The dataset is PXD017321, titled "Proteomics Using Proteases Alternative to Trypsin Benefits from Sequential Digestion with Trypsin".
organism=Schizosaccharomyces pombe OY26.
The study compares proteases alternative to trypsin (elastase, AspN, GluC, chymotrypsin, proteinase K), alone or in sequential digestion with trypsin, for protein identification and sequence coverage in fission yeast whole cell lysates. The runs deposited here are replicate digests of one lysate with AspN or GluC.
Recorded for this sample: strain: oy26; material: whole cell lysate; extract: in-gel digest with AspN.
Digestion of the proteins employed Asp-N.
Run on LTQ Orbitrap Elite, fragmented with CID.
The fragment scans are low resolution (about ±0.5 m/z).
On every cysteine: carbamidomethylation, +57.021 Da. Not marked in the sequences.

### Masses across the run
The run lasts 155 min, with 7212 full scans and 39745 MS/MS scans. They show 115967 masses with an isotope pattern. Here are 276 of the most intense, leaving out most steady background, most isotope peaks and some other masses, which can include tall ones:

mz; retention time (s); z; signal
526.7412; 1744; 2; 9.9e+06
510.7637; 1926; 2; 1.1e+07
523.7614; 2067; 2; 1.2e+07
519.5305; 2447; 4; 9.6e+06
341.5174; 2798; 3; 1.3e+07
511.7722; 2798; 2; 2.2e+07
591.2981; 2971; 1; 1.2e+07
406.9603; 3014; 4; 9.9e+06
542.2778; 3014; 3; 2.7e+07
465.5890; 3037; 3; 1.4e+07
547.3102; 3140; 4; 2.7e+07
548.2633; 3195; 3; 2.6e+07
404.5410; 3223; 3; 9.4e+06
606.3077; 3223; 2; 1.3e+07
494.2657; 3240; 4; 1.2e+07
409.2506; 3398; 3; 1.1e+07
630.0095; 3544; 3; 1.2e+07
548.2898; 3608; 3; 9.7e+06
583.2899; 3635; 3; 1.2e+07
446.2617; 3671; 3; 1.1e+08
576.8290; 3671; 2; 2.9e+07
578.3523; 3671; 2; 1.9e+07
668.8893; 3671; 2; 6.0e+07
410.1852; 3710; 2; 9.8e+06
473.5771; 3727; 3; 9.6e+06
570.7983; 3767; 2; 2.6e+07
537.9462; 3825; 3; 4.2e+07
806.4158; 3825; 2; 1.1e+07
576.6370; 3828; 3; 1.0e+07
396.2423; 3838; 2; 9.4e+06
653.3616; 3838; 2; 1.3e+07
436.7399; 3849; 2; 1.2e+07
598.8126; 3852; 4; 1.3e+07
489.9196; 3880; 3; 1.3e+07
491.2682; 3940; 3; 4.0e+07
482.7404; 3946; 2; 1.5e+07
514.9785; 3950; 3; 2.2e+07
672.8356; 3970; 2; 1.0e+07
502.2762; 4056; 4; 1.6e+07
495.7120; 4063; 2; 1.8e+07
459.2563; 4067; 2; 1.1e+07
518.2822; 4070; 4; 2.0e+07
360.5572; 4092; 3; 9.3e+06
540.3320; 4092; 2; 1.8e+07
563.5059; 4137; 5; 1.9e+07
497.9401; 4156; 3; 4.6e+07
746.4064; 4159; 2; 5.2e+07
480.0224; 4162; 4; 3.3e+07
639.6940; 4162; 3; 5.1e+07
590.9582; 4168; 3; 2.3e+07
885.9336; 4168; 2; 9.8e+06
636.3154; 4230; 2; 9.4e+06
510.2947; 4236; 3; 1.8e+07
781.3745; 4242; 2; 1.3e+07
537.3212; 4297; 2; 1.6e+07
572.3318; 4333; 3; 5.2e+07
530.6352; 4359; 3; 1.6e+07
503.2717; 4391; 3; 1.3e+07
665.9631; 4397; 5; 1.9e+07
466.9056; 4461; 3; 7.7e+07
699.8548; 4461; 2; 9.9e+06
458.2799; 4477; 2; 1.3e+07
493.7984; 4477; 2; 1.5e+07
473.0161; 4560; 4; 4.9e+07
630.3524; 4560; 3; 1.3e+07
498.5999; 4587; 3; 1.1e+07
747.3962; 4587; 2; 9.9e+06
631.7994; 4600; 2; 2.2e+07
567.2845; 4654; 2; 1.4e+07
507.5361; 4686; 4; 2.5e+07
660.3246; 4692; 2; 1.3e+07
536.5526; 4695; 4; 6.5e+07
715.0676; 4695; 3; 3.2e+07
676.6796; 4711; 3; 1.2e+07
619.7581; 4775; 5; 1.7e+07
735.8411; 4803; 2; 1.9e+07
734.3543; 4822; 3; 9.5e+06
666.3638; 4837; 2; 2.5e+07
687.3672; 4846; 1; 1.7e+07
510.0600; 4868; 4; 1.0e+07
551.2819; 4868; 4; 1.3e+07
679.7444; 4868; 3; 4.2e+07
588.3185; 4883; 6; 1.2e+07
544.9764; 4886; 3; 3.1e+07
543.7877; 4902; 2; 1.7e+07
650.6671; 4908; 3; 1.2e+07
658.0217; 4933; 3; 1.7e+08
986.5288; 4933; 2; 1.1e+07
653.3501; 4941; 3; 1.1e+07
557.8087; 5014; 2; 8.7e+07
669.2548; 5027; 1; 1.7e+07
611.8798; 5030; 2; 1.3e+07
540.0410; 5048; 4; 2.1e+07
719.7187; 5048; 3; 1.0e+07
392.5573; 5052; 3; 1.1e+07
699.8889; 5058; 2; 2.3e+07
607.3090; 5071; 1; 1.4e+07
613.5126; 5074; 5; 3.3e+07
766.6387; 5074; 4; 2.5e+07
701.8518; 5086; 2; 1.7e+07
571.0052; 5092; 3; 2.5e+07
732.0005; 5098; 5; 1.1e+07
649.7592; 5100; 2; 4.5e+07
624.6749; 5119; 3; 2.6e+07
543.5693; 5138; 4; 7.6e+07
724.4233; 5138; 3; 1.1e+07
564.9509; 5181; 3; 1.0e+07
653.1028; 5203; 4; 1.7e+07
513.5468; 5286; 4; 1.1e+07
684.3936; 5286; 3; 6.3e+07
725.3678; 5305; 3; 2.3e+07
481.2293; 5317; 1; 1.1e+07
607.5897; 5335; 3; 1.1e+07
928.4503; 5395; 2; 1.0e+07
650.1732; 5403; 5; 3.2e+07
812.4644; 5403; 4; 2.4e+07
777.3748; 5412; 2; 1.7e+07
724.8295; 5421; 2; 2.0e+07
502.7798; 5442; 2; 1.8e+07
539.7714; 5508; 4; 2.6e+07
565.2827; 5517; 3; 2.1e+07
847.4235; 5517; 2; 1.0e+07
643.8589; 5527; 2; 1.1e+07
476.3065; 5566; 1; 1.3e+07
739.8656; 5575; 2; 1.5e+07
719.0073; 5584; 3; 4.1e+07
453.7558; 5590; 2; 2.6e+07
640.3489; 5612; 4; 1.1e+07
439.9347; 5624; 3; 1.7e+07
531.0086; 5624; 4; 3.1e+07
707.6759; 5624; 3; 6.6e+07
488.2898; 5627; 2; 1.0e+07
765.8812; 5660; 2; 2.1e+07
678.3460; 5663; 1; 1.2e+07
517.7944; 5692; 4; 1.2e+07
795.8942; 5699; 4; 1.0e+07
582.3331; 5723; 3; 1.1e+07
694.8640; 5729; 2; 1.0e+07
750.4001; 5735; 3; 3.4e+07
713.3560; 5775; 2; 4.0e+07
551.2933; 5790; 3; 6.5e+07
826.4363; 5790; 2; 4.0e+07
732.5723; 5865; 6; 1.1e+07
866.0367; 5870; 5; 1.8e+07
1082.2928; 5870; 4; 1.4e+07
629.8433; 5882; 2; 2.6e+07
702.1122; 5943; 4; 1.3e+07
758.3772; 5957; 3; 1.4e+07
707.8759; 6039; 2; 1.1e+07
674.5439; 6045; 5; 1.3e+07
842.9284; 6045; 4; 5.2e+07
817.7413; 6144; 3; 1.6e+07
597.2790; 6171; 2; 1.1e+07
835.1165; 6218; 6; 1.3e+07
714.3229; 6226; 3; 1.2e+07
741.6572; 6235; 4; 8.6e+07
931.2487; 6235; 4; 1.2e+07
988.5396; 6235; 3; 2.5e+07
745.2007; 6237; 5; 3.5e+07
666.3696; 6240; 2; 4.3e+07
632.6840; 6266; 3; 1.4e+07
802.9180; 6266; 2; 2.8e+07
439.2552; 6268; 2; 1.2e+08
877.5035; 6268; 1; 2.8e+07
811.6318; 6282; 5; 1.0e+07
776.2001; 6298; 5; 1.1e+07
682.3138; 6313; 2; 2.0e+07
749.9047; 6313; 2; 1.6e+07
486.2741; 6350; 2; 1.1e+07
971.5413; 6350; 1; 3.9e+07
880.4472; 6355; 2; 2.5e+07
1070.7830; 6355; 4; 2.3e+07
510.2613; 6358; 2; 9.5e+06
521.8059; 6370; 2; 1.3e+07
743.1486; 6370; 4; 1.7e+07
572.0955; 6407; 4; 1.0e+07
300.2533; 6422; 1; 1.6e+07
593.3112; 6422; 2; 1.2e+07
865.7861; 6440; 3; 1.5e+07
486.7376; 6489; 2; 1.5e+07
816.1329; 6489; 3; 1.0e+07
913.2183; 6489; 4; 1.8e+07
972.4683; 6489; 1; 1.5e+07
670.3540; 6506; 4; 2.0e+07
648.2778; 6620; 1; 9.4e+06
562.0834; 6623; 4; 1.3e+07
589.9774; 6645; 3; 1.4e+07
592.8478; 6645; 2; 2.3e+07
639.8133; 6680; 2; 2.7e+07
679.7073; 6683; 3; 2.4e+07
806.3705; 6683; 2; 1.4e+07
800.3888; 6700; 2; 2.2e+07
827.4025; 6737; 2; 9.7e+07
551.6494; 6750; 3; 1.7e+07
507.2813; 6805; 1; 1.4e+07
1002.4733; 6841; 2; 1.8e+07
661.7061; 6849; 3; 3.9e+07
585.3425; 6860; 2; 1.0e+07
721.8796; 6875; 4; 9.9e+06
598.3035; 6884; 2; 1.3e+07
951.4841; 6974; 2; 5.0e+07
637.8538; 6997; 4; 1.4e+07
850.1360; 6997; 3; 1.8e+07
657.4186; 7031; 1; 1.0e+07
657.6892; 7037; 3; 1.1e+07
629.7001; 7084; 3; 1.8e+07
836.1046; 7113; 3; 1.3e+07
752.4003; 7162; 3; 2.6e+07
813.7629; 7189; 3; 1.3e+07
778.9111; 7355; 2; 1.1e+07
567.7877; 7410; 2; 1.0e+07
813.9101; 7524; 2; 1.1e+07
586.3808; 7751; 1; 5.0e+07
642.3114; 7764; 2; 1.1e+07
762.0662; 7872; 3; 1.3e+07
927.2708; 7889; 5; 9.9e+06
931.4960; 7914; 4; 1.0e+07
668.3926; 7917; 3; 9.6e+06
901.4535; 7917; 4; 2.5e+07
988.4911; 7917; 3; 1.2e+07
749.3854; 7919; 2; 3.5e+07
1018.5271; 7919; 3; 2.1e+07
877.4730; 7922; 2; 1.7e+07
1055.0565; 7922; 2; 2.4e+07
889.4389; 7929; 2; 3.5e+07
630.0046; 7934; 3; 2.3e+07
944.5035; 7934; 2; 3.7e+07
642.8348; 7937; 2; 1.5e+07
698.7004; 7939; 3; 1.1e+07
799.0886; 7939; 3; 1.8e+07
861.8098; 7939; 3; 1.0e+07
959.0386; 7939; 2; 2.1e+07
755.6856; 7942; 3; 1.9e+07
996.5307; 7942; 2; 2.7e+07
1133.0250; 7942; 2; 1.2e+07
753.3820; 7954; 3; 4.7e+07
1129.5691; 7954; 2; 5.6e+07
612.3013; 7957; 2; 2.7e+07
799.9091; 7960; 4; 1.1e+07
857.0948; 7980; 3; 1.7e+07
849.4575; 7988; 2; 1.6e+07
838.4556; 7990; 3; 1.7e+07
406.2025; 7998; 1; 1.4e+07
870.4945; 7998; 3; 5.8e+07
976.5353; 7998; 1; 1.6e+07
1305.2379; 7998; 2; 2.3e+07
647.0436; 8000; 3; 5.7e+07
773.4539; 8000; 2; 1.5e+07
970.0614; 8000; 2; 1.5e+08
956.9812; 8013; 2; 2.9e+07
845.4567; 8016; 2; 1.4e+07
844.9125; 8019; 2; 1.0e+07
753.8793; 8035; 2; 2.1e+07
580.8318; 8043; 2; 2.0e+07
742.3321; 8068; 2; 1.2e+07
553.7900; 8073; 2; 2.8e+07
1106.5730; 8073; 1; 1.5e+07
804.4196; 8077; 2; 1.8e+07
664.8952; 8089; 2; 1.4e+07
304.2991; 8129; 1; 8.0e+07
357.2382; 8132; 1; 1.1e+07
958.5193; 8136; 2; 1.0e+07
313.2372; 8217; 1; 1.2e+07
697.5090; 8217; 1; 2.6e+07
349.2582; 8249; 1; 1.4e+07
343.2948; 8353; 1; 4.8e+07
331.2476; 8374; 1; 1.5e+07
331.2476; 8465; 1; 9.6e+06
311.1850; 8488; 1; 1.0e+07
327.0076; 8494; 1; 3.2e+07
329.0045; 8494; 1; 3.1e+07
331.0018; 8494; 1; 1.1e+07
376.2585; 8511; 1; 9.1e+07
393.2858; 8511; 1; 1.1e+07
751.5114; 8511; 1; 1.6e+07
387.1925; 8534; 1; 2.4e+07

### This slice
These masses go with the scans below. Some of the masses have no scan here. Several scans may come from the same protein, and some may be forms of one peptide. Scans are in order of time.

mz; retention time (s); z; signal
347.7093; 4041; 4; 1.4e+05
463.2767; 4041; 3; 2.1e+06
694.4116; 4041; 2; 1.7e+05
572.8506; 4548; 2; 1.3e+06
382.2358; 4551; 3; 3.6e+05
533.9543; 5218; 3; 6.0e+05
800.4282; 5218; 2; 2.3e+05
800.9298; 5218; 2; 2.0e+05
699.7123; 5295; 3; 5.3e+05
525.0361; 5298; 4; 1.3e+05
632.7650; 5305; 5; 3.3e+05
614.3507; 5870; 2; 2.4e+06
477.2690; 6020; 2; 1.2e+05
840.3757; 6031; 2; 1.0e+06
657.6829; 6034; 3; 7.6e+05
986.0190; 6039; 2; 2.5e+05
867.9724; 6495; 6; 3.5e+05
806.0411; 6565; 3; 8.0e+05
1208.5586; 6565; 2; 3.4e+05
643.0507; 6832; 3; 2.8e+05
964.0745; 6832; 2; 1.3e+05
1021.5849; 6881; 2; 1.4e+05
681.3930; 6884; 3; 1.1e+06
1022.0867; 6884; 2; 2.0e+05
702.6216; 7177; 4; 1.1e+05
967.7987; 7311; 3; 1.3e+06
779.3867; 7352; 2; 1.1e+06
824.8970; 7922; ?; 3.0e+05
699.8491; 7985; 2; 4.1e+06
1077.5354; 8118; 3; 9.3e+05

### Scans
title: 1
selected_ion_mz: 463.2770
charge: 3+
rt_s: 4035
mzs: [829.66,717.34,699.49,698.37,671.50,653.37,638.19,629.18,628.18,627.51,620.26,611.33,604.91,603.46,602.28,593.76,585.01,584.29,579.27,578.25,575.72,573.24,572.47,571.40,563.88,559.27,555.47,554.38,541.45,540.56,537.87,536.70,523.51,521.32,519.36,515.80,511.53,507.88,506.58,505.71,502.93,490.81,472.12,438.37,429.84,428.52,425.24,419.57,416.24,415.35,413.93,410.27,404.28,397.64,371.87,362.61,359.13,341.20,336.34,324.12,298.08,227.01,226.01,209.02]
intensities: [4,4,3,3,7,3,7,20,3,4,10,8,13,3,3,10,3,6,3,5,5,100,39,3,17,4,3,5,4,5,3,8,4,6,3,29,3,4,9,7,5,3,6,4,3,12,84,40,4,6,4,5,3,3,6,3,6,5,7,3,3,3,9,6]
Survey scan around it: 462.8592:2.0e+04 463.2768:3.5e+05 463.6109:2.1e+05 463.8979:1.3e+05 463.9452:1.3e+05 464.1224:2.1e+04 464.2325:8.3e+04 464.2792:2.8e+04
Candidate peptides:
1) DKDSLSAVKKLAL (prob. 99%)
Protein: Multifunctional protein ura1 (ura1, Q09794)
Assigned peaks: b2-18 = 226.01; y12^3+ = 425.24; y10-18^2+ = 506.58; y10^2+ = 515.80; b5 = 559.27; y11-18^2+ = 563.88; y5 = 572.47; y11^2+ = 573.24; b11^2+ = 593.76; b12-18^2+ or b12-17^2+ = 620.26; b12^2+ = 629.18; y6 = 671.50; b7 = 717.34; y8 = 829.66

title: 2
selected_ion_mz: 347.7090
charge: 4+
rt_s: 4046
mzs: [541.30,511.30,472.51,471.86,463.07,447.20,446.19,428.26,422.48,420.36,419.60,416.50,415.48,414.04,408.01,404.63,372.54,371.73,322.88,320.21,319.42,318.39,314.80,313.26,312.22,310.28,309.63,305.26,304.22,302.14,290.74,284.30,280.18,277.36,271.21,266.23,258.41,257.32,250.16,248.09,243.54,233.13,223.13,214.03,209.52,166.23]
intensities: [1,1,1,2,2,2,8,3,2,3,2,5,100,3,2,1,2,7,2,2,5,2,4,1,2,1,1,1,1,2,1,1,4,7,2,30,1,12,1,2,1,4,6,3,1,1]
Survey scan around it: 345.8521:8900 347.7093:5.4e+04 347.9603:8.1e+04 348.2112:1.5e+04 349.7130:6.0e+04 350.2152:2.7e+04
Candidate peptides:
1) DKDSLSAVKKLAL (prob. 90%)
Protein: Multifunctional protein ura1 (ura1, Q09794)
Assigned peaks: y7^2+ = 371.73; y8^2+ = 415.48; b4-18 = 428.26; b4 = 446.19; b4 isotope = 447.20; y9^2+ = 471.86

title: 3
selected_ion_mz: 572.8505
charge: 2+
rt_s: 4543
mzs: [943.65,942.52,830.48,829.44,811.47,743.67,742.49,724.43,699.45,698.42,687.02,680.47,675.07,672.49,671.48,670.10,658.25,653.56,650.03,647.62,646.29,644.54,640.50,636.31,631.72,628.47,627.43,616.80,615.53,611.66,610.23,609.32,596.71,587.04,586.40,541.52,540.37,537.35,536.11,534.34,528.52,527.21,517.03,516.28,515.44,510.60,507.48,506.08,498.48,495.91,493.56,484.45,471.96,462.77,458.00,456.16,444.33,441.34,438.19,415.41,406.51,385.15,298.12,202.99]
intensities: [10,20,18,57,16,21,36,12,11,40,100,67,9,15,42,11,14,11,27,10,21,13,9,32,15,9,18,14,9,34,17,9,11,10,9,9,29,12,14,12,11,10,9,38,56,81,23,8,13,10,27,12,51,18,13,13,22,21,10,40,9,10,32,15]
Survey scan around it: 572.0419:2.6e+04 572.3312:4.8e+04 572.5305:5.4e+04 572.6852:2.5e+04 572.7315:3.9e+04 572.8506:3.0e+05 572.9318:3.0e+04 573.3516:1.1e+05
Candidate peptides:
1) DSLSAVKKLAL (prob. 99%)
Protein: Multifunctional protein ura1 (ura1, Q09794)
Assigned peaks: b2 = 202.99; b3-18 or y3-18 = 298.12; b4-18 = 385.15; y8^2+ or b8^2+ = 415.41; y4 = 444.33; b5-18 = 456.16; y9^2+ or b9^2+ = 471.96; y10^2+ = 515.44; y6 = 671.48; y6 isotope = 672.49; y7 = 742.49; y7 isotope = 743.67; b8-18 or y8-18 = 811.47; y8 or b8 = 829.44; b9 or y9 = 942.52

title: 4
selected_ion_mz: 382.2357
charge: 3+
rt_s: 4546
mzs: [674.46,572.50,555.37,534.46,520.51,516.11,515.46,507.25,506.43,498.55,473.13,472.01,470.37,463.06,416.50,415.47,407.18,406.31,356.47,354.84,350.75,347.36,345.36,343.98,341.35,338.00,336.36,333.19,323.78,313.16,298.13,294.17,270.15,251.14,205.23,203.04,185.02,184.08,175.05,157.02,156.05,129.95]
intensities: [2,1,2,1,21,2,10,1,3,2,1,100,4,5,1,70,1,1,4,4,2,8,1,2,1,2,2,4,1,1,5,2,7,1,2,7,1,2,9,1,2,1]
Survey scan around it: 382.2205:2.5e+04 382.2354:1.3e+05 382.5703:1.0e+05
Candidate peptides:
1) DSLSAVKKLAL (prob. 99%)
Protein: Multifunctional protein ura1 (ura1, Q09794)
Assigned peaks: a2 = 175.05; y8^2+ or b8^2+ = 415.47; y9^2+ or b9^2+ = 472.01; y10-18^2+ = 506.43; y10^2+ = 515.46

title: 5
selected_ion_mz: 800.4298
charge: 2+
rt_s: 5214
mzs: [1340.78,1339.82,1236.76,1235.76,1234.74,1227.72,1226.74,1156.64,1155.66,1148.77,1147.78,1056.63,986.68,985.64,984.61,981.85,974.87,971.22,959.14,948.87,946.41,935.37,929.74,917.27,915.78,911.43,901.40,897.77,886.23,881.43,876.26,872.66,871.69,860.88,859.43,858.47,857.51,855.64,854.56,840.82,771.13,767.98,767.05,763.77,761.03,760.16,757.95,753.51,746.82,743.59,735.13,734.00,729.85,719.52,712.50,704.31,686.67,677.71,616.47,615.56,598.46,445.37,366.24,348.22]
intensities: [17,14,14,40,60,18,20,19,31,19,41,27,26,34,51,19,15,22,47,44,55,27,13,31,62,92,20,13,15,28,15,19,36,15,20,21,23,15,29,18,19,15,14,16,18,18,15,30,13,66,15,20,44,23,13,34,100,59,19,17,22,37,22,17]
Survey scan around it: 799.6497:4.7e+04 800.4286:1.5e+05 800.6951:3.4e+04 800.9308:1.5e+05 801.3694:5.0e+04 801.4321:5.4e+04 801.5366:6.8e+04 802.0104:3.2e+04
Candidate peptides:
1) DLHSYLQQAVAINK (prob. 99%)
Protein: Multifunctional protein ura1 (ura1, Q09794)
Assigned peaks: b3-18 = 348.22; b3 = 366.24; y4 = 445.37; y6-17 or b5-18 = 598.46; y6 = 615.56; b5 = 616.47; y12^2+ = 686.67; y7 = 743.59; y8-17 = 854.56; y8-17 isotope = 855.64; b7 = 857.51; y8 = 871.69; y8 isotope = 872.66; y9 = 984.61; b9 = 1056.63; y10 = 1147.78; y10 isotope = 1148.77; b10 = 1155.66; b10 isotope = 1156.64; b11 = 1226.74; b11 isotope = 1227.72; y11 = 1234.74; y11 isotope = 1235.76; b12 = 1339.82

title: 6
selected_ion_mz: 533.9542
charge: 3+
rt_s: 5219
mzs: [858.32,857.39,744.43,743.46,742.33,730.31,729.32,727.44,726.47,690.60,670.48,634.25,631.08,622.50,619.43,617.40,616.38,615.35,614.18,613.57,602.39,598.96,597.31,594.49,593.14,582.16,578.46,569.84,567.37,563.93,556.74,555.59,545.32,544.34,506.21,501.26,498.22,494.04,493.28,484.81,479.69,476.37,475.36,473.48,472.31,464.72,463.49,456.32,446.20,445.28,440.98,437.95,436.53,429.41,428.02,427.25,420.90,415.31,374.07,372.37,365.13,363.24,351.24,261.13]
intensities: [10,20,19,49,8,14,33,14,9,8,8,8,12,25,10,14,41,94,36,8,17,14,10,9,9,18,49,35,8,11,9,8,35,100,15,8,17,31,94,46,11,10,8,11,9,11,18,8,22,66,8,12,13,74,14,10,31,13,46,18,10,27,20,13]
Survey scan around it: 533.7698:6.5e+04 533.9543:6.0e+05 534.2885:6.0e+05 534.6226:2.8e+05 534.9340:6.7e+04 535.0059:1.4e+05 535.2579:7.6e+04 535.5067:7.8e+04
The same neutral mass as scan 5, in a different charge state and at about the same time. Shared peaks include that scan's b7, y4, y6 and y7.
Candidate peptides:
1) DLHSYLQQAVAINK (prob. 99%)
Protein: Multifunctional protein ura1 (ura1, Q09794)
Assigned peaks: y2 = 261.13; b6^2+ = 365.13; y7^2+ = 372.37; y4-18 = 427.25; b7^2+ = 429.41; y8^2+ = 436.53; y4 = 445.28; y4 isotope = 446.20; b8^2+ or y9^2+ = 493.28; y5 = 544.34; y5 isotope = 545.32; b10^2+ = 578.46; b11^2+ = 614.18; y6 = 615.35; y6 isotope = 616.38; b12^2+ = 670.48; b13^2+ = 727.44; b6 = 729.32; b6 isotope = 730.31; y7 = 743.46; y7 isotope = 744.43; b7 = 857.39; b7 isotope = 858.32

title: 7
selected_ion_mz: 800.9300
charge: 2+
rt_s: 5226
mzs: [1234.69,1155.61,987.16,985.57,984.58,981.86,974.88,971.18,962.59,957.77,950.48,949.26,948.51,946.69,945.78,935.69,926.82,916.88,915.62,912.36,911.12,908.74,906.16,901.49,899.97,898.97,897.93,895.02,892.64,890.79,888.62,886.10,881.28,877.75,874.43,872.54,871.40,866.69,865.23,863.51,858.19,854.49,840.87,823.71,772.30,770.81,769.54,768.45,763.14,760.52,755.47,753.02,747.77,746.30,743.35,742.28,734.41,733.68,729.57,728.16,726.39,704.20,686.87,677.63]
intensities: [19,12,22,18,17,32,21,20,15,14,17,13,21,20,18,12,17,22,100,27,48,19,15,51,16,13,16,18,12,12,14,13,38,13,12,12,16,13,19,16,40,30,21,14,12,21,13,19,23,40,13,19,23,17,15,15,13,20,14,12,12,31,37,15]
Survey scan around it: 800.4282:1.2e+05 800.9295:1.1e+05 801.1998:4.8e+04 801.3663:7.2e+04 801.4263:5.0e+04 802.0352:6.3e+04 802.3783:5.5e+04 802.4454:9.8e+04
Candidate peptides:
1) DLHSYLQQAVAINK picked at isotope +1 (prob. 75%)
Protein: Multifunctional protein ura1 (ura1, Q09794), if the peptide is right
Assigned peaks: y12^2+ = 686.87; y8 = 871.40; y9 = 984.58; b8 = 985.57; b10 = 1155.61; y11 = 1234.69

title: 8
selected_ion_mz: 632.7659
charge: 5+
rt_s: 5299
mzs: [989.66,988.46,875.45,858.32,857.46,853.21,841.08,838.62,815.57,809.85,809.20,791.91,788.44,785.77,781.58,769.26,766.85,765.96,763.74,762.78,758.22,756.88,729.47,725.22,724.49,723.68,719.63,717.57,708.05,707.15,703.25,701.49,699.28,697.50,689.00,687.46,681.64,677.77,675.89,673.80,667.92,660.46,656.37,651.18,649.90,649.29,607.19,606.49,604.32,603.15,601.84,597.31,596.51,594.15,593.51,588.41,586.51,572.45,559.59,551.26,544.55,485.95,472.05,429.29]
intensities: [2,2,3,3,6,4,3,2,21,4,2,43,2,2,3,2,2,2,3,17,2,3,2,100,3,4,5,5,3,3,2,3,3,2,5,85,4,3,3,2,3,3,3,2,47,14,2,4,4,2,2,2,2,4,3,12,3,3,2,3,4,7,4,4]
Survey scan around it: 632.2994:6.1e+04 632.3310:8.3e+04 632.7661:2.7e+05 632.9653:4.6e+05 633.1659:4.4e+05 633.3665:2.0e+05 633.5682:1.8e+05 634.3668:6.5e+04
Candidate peptides:
1) DAKSTTLASLLLLASLHNRRIHITNVSSK (prob. 90%)
Protein: Multifunctional protein ura1 (ura1, Q09794)
Assigned peaks: y15^3+ = 588.41; b6 = 604.32; y17^3+ = 649.29; y18^3+ = 687.46; y19^3+ = 725.22; y20^3+ = 762.78; b8 = 788.44; y21^3+ = 791.91; y22^3+ = 815.57; b9 = 875.45; b10 = 988.46

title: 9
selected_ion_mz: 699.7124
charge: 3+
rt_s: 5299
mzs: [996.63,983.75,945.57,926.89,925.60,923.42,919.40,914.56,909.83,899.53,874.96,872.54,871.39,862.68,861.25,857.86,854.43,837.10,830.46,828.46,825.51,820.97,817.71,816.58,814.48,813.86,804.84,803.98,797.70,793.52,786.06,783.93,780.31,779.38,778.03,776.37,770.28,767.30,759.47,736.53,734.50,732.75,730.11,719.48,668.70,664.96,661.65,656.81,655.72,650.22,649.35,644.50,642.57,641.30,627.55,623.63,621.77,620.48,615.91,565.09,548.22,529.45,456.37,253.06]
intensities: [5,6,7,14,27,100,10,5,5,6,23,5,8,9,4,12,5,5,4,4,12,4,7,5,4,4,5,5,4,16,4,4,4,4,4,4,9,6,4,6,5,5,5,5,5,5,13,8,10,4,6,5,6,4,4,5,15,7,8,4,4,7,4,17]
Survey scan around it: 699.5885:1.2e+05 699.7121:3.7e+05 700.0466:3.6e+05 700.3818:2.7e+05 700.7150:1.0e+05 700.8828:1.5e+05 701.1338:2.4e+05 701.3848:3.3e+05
Candidate peptides:
1) DHPVVISKYIENAKEIEL (prob. 99%)
Protein: Multifunctional protein ura1 (ura1, Q09794)
Assigned peaks: b2 = 253.06; b5 = 548.22; y17^3+ or b6 = 661.65; b15^2+ = 862.68; y15^2+ = 874.96; b16^2+ = 919.40; y16^2+ = 923.42; y8 = 945.57

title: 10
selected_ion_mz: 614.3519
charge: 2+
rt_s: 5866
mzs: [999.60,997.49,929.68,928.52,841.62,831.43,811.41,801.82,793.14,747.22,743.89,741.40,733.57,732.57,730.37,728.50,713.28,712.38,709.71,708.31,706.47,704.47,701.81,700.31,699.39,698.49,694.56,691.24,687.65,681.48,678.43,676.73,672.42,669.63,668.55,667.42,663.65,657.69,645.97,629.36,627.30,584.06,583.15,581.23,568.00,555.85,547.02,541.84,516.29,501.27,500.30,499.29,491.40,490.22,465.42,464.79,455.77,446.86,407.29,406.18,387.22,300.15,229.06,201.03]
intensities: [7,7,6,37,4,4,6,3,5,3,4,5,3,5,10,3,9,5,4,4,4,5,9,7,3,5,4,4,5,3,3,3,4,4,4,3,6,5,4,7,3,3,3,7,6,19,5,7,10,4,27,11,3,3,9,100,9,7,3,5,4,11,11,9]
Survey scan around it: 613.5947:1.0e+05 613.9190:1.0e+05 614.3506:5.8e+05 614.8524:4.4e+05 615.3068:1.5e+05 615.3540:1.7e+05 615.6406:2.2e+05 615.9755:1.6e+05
Candidate peptides:
1) DLAPTTIERIV (prob. 99%)
Protein: Multifunctional protein ura1 (ura1, Q09794)
Assigned peaks: a2 = 201.03; b2 = 229.06; b3 = 300.15; y3 = 387.22; y8-18^2+ = 455.77; y8^2+ = 464.79; y4-17 or b9^2+ = 499.29; y9^2+ = 500.30; y4 = 516.29; b10^2+ = 555.85; b6-18 = 581.23; y5 = 629.36; y6 = 730.37; y7 = 831.43; y8 = 928.52; y8 isotope = 929.68; b9 = 997.49; y9 = 999.60

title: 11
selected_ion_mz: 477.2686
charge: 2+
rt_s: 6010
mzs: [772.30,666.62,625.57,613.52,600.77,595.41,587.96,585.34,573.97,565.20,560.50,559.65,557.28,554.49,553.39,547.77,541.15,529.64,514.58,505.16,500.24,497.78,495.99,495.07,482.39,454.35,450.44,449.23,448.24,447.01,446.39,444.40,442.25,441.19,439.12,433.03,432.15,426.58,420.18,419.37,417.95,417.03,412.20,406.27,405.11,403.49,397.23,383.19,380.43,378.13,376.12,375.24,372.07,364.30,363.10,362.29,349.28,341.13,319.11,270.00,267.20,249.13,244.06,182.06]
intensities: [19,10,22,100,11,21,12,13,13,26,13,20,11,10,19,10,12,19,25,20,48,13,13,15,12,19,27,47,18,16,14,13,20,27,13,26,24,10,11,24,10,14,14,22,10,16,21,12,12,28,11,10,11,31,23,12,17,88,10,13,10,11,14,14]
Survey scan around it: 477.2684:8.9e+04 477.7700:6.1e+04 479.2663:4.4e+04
Candidate peptides:
1) DATLVLPPQ (prob. 98%)
Protein: Multifunctional protein ura1 (ura1, Q09794)
Assigned peaks: y2 = 244.06; y3 = 341.13; b4-18 = 383.19; y4 = 454.35; b5-18 = 482.39; b5 = 500.24; y5 = 553.39; b6-18 = 595.41; b6 = 613.52; y6 = 666.62

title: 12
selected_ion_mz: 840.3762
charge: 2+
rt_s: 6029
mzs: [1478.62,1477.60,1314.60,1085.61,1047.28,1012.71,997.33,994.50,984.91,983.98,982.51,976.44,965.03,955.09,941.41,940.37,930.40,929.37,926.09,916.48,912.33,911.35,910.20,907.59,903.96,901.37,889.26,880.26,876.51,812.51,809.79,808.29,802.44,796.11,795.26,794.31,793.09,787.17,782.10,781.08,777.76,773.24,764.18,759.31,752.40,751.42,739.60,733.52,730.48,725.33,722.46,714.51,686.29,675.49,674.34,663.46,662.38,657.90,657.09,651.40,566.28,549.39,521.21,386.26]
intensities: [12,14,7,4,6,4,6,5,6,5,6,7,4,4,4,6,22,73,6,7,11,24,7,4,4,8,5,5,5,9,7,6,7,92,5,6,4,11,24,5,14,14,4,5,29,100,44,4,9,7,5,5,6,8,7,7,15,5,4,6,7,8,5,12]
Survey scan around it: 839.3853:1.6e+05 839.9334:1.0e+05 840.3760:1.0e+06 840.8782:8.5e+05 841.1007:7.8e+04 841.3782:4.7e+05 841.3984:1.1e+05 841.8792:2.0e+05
Candidate peptides:
1) DYFMESGVPCKYLA (prob. 90%)
Protein: Multifunctional protein ura1 (ura1, Q09794)
Assigned peaks: b5 = 686.29; b12-18^2+ = 730.48; b12^2+ = 739.60; y6 = 751.42; y6 isotope = 752.40; b6 = 773.24; b13^2+ = 796.11; a8 = 901.37; y8 = 907.59; b8-18 = 911.35; b8-18 isotope = 912.33; b8 = 929.37; b8 isotope = 930.40; y9-18 = 976.44; y9 = 994.50; b11 = 1314.60; b12 = 1477.60; b12 isotope = 1478.62

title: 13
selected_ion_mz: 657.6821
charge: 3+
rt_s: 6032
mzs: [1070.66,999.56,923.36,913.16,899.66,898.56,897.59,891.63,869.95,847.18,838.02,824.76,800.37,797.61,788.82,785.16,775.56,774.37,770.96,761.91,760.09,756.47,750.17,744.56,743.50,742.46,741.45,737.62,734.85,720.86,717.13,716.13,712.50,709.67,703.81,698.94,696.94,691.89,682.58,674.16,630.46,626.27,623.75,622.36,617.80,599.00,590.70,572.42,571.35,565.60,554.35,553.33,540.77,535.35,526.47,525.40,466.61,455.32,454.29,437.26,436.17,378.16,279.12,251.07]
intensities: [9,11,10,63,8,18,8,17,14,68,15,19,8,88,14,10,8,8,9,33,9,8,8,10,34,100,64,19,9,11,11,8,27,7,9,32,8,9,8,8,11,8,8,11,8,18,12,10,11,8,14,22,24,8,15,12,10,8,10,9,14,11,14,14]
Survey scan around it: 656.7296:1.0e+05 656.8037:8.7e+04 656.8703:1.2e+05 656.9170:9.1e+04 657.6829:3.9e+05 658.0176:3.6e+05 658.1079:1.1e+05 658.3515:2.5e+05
Candidate peptides:
1) DYVAVKVPQFSFSRLSGA (prob. 99%)
Protein: Multifunctional protein ura1 (ura1, Q09794)
Assigned peaks: b2 = 279.12; y6 = 590.70; y11^2+ = 599.00; b12-18^2+ = 682.58; y13^2+ = 712.50; y7 = 737.62; y14^2+ = 761.91; b7 = 775.56; y15^2+ = 797.61; y8 = 824.76; y16^2+ = 847.18; b15^2+ = 869.95; b16^2+ = 913.16

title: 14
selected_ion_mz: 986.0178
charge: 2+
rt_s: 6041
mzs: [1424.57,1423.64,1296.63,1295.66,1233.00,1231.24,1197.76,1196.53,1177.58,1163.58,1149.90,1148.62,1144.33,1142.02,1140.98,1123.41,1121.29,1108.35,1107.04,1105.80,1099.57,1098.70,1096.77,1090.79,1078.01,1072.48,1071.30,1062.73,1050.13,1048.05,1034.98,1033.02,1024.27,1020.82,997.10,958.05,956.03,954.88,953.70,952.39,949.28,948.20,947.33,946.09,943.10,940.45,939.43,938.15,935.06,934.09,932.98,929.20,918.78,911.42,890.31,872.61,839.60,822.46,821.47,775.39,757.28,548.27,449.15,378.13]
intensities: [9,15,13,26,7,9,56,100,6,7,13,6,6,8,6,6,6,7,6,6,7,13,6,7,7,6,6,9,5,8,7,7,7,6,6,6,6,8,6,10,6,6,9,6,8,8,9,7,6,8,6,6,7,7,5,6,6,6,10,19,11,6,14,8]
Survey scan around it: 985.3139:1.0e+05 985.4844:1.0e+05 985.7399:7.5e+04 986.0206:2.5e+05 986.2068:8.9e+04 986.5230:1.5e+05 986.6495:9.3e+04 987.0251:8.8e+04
Candidate peptides:
1) DYVAVKVPQFSFSRLSGA (prob. 90%)
Protein: Multifunctional protein ura1 (ura1, Q09794)
Assigned peaks: b3 = 378.13; b4 = 449.15; b5 = 548.27; b7-18 = 757.28; b7 = 775.39; y11 = 1196.53; y12 = 1295.66; y12 isotope = 1296.63; y13 = 1423.64; y13 isotope = 1424.57

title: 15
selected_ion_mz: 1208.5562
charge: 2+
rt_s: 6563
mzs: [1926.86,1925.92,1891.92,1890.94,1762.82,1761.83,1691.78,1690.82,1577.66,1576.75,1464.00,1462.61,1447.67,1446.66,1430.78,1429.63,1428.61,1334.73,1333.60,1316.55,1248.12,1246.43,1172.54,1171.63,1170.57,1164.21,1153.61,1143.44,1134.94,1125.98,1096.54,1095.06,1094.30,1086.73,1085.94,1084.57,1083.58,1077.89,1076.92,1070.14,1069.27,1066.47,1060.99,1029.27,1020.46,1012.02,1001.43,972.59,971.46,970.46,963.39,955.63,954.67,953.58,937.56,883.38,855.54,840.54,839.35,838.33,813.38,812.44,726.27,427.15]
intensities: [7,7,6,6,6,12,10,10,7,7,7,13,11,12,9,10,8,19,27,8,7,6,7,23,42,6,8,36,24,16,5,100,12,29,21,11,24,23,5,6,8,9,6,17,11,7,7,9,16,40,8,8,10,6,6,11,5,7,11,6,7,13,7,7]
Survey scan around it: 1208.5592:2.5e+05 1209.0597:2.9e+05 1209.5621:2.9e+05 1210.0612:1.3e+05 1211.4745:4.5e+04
Candidate peptides:
1) DLPAEEANNEYSLSAHLANNMI (prob. 99%)
Protein: Multifunctional protein ura1 (ura1, Q09794)
Assigned peaks: b7 = 726.27; y7 = 812.44; y7 isotope = 813.38; y8 = 883.38; y9-17 = 953.58; b18^2+ = 963.39; y9 = 970.46; y9 isotope = 971.46; y18-18^2+ = 1001.43; b19^2+ = 1020.46; b10-17 = 1066.47; y10 = 1083.58; y10 isotope = 1084.57; b21^2+ = 1143.44; y11-17 = 1153.61; y11 = 1170.57; y11 isotope = 1171.63; b11 = 1246.43; b12 or y12 = 1333.60; b13-18 = 1428.61; b13-17 = 1429.63; b13-17 isotope = 1430.78; b13 = 1446.66; b13 isotope = 1447.67; y13 = 1462.61; y15 = 1690.82; y15 isotope = 1691.78; y16 = 1761.83; y16 isotope = 1762.82; y17 = 1890.94; y17 isotope = 1891.92; b18 = 1925.92; b18 isotope = 1926.86

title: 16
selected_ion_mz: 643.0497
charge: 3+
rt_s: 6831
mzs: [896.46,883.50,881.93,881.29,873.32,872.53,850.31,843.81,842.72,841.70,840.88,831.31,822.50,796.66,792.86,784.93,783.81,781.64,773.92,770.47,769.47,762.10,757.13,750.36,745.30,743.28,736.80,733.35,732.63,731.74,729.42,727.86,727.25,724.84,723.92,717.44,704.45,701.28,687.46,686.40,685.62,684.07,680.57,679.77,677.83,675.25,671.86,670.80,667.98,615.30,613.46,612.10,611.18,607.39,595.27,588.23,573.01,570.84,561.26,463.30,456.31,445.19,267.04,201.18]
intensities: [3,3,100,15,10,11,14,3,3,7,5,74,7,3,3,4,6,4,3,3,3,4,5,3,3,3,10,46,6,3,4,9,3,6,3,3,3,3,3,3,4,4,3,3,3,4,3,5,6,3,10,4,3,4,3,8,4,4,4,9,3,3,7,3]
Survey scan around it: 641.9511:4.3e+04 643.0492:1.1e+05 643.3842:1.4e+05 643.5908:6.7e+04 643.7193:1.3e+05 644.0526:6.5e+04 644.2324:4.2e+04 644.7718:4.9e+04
Candidate peptides:
1) DLNLIVLAKQRSLPVTF (prob. 99%)
Protein: Multifunctional protein ura1 (ura1, Q09794)
Assigned peaks: y2 = 267.04; b4 = 456.31; y4 = 463.30; y13-18^2+ or y13-17^2+ = 727.86; b13^2+ = 733.35; y13^2+ = 736.80; b15^2+ = 831.31; y15^2+ = 850.31; b16-18^2+ = 872.53; b16^2+ = 881.93

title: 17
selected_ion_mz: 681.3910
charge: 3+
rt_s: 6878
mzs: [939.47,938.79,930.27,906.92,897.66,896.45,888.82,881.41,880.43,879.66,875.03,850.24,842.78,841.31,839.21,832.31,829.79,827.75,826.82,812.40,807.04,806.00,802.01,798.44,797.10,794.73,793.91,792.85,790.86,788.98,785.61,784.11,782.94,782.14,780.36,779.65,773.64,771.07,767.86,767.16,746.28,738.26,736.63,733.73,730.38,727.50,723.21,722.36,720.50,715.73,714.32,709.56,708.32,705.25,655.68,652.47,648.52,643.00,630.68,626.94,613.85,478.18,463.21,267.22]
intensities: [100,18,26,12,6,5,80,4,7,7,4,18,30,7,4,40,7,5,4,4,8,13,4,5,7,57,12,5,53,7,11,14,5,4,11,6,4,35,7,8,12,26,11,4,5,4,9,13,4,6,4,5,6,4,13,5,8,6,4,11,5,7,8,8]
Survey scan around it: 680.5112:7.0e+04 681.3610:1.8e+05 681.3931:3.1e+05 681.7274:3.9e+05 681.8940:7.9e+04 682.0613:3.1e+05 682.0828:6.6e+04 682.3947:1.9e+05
Compared with scan 16, this peptide measures about 115.02 Da heavier. Recurring here: that scan's y2, y4, y13^2+ and y15^2+. Moved by the same mass, divided by the ion's charge: scan 16's b13^2+ to 790.86 (b14^2+ here), b15^2+ to 888.82 (b16^2+ here), b16^2+ to 939.47 (b17^2+ here).
Candidate peptides:
1) DDLNLIVLAKQRSLPVTF (prob. 99%)
Protein: Multifunctional protein ura1 (ura1, Q09794)
Assigned peaks: y2 = 267.22; y4 = 463.21; y13^2+ = 736.63; y14-18^2+ = 784.11; b14^2+ = 790.86; b15^2+ = 839.21; y15^2+ = 850.24; b16^2+ = 888.82; b8 = 896.45; y16^2+ = 906.92; b17-18^2+ = 930.27; b17^2+ = 939.47

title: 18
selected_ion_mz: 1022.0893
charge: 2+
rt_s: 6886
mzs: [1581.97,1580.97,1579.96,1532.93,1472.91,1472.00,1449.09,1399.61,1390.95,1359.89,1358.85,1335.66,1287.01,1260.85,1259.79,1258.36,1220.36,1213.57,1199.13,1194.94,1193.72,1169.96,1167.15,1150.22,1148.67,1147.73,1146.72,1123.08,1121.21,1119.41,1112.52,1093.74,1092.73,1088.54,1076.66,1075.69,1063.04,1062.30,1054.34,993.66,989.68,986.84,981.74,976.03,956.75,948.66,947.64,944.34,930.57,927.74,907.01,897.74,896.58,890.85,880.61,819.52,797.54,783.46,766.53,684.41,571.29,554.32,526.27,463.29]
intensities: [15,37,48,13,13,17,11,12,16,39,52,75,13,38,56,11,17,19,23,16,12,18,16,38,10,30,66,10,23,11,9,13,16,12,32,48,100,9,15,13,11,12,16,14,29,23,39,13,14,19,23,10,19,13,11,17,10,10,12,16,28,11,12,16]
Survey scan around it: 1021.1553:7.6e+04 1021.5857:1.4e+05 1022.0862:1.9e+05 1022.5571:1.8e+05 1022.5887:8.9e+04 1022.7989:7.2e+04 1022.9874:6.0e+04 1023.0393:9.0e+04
Candidate peptides:
1) DDLNLIVLAKQRSLPVTF picked at isotope +1 (prob. 99%)
Protein: Multifunctional protein ura1 (ura1, Q09794)
Assigned peaks: y4 = 463.29; b5-17 = 554.32; b5 = 571.29; b6 = 684.41; b7-17 = 766.53; b7 = 783.46; y7 = 819.52; b8 = 896.58; b8 isotope = 897.74; y8-17 = 930.57; y8 = 947.64; y8 isotope = 948.66; y9 = 1075.69; y9 isotope = 1076.66; y10 = 1146.72; y10 isotope = 1147.73; y11 = 1259.79; y11 isotope = 1260.85; y12 = 1358.85; y12 isotope = 1359.89; y13 = 1472.00; y13 isotope = 1472.91; b14 = 1579.96; b14 isotope = 1580.97

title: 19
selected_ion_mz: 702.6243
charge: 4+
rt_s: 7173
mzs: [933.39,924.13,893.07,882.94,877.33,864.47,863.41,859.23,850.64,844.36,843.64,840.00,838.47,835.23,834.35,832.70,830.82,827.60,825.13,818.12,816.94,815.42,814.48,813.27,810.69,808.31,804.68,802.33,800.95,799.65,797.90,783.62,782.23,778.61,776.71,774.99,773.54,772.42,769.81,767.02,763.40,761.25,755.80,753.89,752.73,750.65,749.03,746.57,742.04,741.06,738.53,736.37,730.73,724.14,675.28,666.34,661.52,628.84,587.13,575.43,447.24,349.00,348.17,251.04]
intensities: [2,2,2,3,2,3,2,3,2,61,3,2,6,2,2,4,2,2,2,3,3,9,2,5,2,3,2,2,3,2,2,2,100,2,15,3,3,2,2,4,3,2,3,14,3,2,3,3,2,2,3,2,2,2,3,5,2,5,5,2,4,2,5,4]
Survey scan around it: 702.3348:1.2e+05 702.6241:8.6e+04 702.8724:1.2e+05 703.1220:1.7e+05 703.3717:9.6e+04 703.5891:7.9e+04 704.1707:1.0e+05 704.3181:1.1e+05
Candidate peptides:
1) DYSVPLVTNVKCAKLMIEAICRNL (prob. 70%)
2) HPLVKGWLNDVLQEREQFWASVR (prob. 10%)
More than one sequence is compatible with the scan.
Protein: Multifunctional protein ura1 (ura1, Q09794), if the peptide is right
Assigned peaks for the leading candidate: a2 = 251.04; b3-18 = 348.17; b4-18 = 447.24; y20^3+ = 782.23

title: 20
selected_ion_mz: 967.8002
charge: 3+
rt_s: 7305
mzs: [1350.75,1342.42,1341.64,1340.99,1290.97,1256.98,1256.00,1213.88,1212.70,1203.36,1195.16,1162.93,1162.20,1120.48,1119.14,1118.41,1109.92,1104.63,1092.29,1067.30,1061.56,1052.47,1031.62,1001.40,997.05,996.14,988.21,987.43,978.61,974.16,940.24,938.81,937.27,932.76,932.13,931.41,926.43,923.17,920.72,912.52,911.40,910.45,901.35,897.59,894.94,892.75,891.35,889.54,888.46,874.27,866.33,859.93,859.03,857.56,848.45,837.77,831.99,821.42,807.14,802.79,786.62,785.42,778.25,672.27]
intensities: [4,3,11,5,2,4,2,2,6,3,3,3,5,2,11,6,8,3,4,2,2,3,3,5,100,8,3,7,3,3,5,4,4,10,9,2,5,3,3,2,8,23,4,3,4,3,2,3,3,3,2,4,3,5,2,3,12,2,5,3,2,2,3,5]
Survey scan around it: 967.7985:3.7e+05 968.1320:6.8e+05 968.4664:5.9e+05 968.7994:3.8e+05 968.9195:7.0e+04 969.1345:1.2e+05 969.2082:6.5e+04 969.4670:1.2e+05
Candidate peptides:
1) DYTKECIASGFTMARFLPFSTSSTLA (prob. 90%)
Protein: Multifunctional protein ura1 (ura1, Q09794)
Assigned peaks: b22-18^3+ = 831.99; y9 or b7 = 910.45; b17^2+ or y19^2+ = 996.14; b19-18^2+ or b19-17^2+ = 1109.92

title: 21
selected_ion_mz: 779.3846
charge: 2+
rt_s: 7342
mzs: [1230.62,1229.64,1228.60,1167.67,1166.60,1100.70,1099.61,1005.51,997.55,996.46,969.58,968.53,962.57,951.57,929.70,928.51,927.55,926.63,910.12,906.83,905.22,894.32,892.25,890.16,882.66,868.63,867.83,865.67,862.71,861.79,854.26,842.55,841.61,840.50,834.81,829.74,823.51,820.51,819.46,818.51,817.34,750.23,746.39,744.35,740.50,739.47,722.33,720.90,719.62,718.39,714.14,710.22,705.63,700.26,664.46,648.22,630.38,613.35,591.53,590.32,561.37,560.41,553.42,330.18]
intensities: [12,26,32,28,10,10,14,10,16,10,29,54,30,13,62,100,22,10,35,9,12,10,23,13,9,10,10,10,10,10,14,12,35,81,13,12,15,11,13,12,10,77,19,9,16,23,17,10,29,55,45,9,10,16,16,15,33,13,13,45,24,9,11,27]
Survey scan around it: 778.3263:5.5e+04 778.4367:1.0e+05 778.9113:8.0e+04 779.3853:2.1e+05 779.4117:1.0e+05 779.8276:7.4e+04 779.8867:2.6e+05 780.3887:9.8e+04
Candidate peptides:
1) DVIMGNPIQPYPDV (prob. 90%)
Protein: Multifunctional protein ura1 (ura1, Q09794)
Assigned peaks: y3 = 330.18; y5 = 590.32; b6-17 = 613.35; b6 = 630.38; y6 = 718.39; b8-17 = 823.51; b8 = 840.50; b8 isotope = 841.61; y8 = 928.51; y8 isotope = 929.70; b9-17 = 951.57; b9 = 968.53; b9 isotope = 969.58; y10 = 1099.61; y10 isotope = 1100.70; b11 = 1228.60; b11 isotope = 1229.64; y11 = 1230.62

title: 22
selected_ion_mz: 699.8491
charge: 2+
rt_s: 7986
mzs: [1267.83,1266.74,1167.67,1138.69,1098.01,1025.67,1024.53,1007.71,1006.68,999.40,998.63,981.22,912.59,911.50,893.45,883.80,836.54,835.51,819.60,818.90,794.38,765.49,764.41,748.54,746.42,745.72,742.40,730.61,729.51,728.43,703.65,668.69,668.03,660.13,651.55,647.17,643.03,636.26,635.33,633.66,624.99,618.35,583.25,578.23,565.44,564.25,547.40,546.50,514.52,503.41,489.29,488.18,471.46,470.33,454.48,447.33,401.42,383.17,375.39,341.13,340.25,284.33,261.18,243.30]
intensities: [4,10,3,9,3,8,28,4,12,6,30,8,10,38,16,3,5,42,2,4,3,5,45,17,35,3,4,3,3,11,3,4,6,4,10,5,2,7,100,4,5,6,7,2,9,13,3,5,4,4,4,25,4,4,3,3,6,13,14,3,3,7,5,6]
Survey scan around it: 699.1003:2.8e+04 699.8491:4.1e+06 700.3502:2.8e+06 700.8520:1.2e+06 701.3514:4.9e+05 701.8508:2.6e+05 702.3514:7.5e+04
Candidate peptides:
1) DVSVYSLFLNQN (prob. 99%)
Protein: Multifunctional protein ura1 (ura1, Q09794)
Assigned peaks: y2-18 = 243.30; y2 = 261.18; b3-18 = 284.33; y3 = 375.39; b4-18 = 383.17; b4 = 401.42; y4-18 = 470.33; y4 = 488.18; y4 isotope = 489.29; b5-18 = 546.50; b5 = 564.25; y5-17 = 618.35; y5 = 635.33; y5 isotope = 636.26; b6 = 651.55; b7-18 = 746.42; y6 = 748.54; b7 = 764.41; b7 isotope = 765.49; y7 = 835.51; y7 isotope = 836.54; b8-18 = 893.45; b8 = 911.50; b8 isotope = 912.59; y8 = 998.63; b9-18 = 1006.68; b9-18 isotope = 1007.71; b9 = 1024.53; b9 isotope = 1025.67; b10 = 1138.69; y10-17 = 1167.67; b11 = 1266.74; b11 isotope = 1267.83

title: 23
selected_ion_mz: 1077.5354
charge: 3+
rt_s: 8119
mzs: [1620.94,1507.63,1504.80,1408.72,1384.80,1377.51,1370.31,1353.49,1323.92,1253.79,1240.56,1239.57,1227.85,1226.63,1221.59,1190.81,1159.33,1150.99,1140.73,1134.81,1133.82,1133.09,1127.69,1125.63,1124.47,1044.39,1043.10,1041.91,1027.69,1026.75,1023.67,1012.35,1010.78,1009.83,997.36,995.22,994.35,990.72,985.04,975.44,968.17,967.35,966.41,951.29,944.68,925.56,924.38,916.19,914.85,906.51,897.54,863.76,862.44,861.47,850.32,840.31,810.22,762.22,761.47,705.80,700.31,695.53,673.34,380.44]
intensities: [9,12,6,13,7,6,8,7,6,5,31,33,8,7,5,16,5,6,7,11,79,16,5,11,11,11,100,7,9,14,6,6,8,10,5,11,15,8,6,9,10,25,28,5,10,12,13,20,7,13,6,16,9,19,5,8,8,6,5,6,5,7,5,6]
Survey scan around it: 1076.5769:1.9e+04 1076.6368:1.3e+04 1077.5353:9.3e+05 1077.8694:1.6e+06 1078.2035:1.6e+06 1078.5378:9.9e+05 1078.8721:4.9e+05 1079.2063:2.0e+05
Candidate peptides:
1) DFQSSFQTANLPGLINISAFLPEFTSEAVS (prob. 60%)
Protein: Multifunctional protein ura1 (ura1, Q09794), if the peptide is right
Assigned peaks: b7 = 840.31; b8-17 or b17^2+ = 924.38; y9 = 966.41; b9-18 or b19-18^2+ = 994.35; b9 = 1012.35; b21^2+ = 1133.09; b11-18 = 1221.59; y11 = 1226.63; b11 = 1239.57; b11 isotope = 1240.56; b25^2+ = 1370.31; y13 = 1384.80; b28-18^2+ = 1504.80

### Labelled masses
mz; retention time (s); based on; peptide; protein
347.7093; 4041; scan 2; DKDSLSAVKKLAL; ura1
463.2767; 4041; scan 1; DKDSLSAVKKLAL; ura1
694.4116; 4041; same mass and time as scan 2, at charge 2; DKDSLSAVKKLAL; ura1
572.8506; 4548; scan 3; DSLSAVKKLAL; ura1
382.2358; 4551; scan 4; DSLSAVKKLAL; ura1
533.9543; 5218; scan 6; DLHSYLQQAVAINK; ura1
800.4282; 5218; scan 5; DLHSYLQQAVAINK; ura1
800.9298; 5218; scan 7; DLHSYLQQAVAINK picked at isotope +1 (uncertain); ura1, if the peptide is right
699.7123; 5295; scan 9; DHPVVISKYIENAKEIEL; ura1
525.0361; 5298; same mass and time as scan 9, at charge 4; DHPVVISKYIENAKEIEL; ura1
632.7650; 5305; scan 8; DAKSTTLASLLLLASLHNRRIHITNVSSK; ura1
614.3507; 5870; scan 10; DLAPTTIERIV; ura1
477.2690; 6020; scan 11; DATLVLPPQ; ura1
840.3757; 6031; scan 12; DYFMESGVPCKYLA; ura1
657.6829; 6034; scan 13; DYVAVKVPQFSFSRLSGA; ura1
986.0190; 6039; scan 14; DYVAVKVPQFSFSRLSGA; ura1
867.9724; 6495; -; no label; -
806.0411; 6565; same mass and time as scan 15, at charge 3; DLPAEEANNEYSLSAHLANNMI; ura1
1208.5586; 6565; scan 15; DLPAEEANNEYSLSAHLANNMI; ura1
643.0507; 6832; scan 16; DLNLIVLAKQRSLPVTF; ura1
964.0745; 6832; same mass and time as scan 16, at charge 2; DLNLIVLAKQRSLPVTF; ura1
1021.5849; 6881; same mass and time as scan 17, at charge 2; DDLNLIVLAKQRSLPVTF; ura1
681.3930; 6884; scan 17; DDLNLIVLAKQRSLPVTF; ura1
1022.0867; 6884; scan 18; DDLNLIVLAKQRSLPVTF picked at isotope +1; ura1
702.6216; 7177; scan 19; DYSVPLVTNVKCAKLMIEAICRNL (uncertain); ura1, if the peptide is right
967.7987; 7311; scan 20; DYTKECIASGFTMARFLPFSTSSTLA; ura1
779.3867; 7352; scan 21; DVIMGNPIQPYPDV; ura1
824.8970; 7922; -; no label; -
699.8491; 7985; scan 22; DVSVYSLFLNQN; ura1
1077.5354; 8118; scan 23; DFQSSFQTANLPGLINISAFLPEFTSEAVS (uncertain); ura1, if the peptide is right

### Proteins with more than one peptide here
- Scans 1, 2, 3, 4, 5, 6, 8, 9, 10, 11, 12, 13, 14, 15, 16, 17, 18, 20, 21 and 22: 15 peptides of Multifunctional protein ura1 (ura1, Q09794). These scans cover residues 1187-1218, 1245-1264, 1321-1334, 1339-1356, 1432-1467, 1559-1597 and 1661-1719 of its 2244 residues. Scans 7, 19 and 23 may belong here too.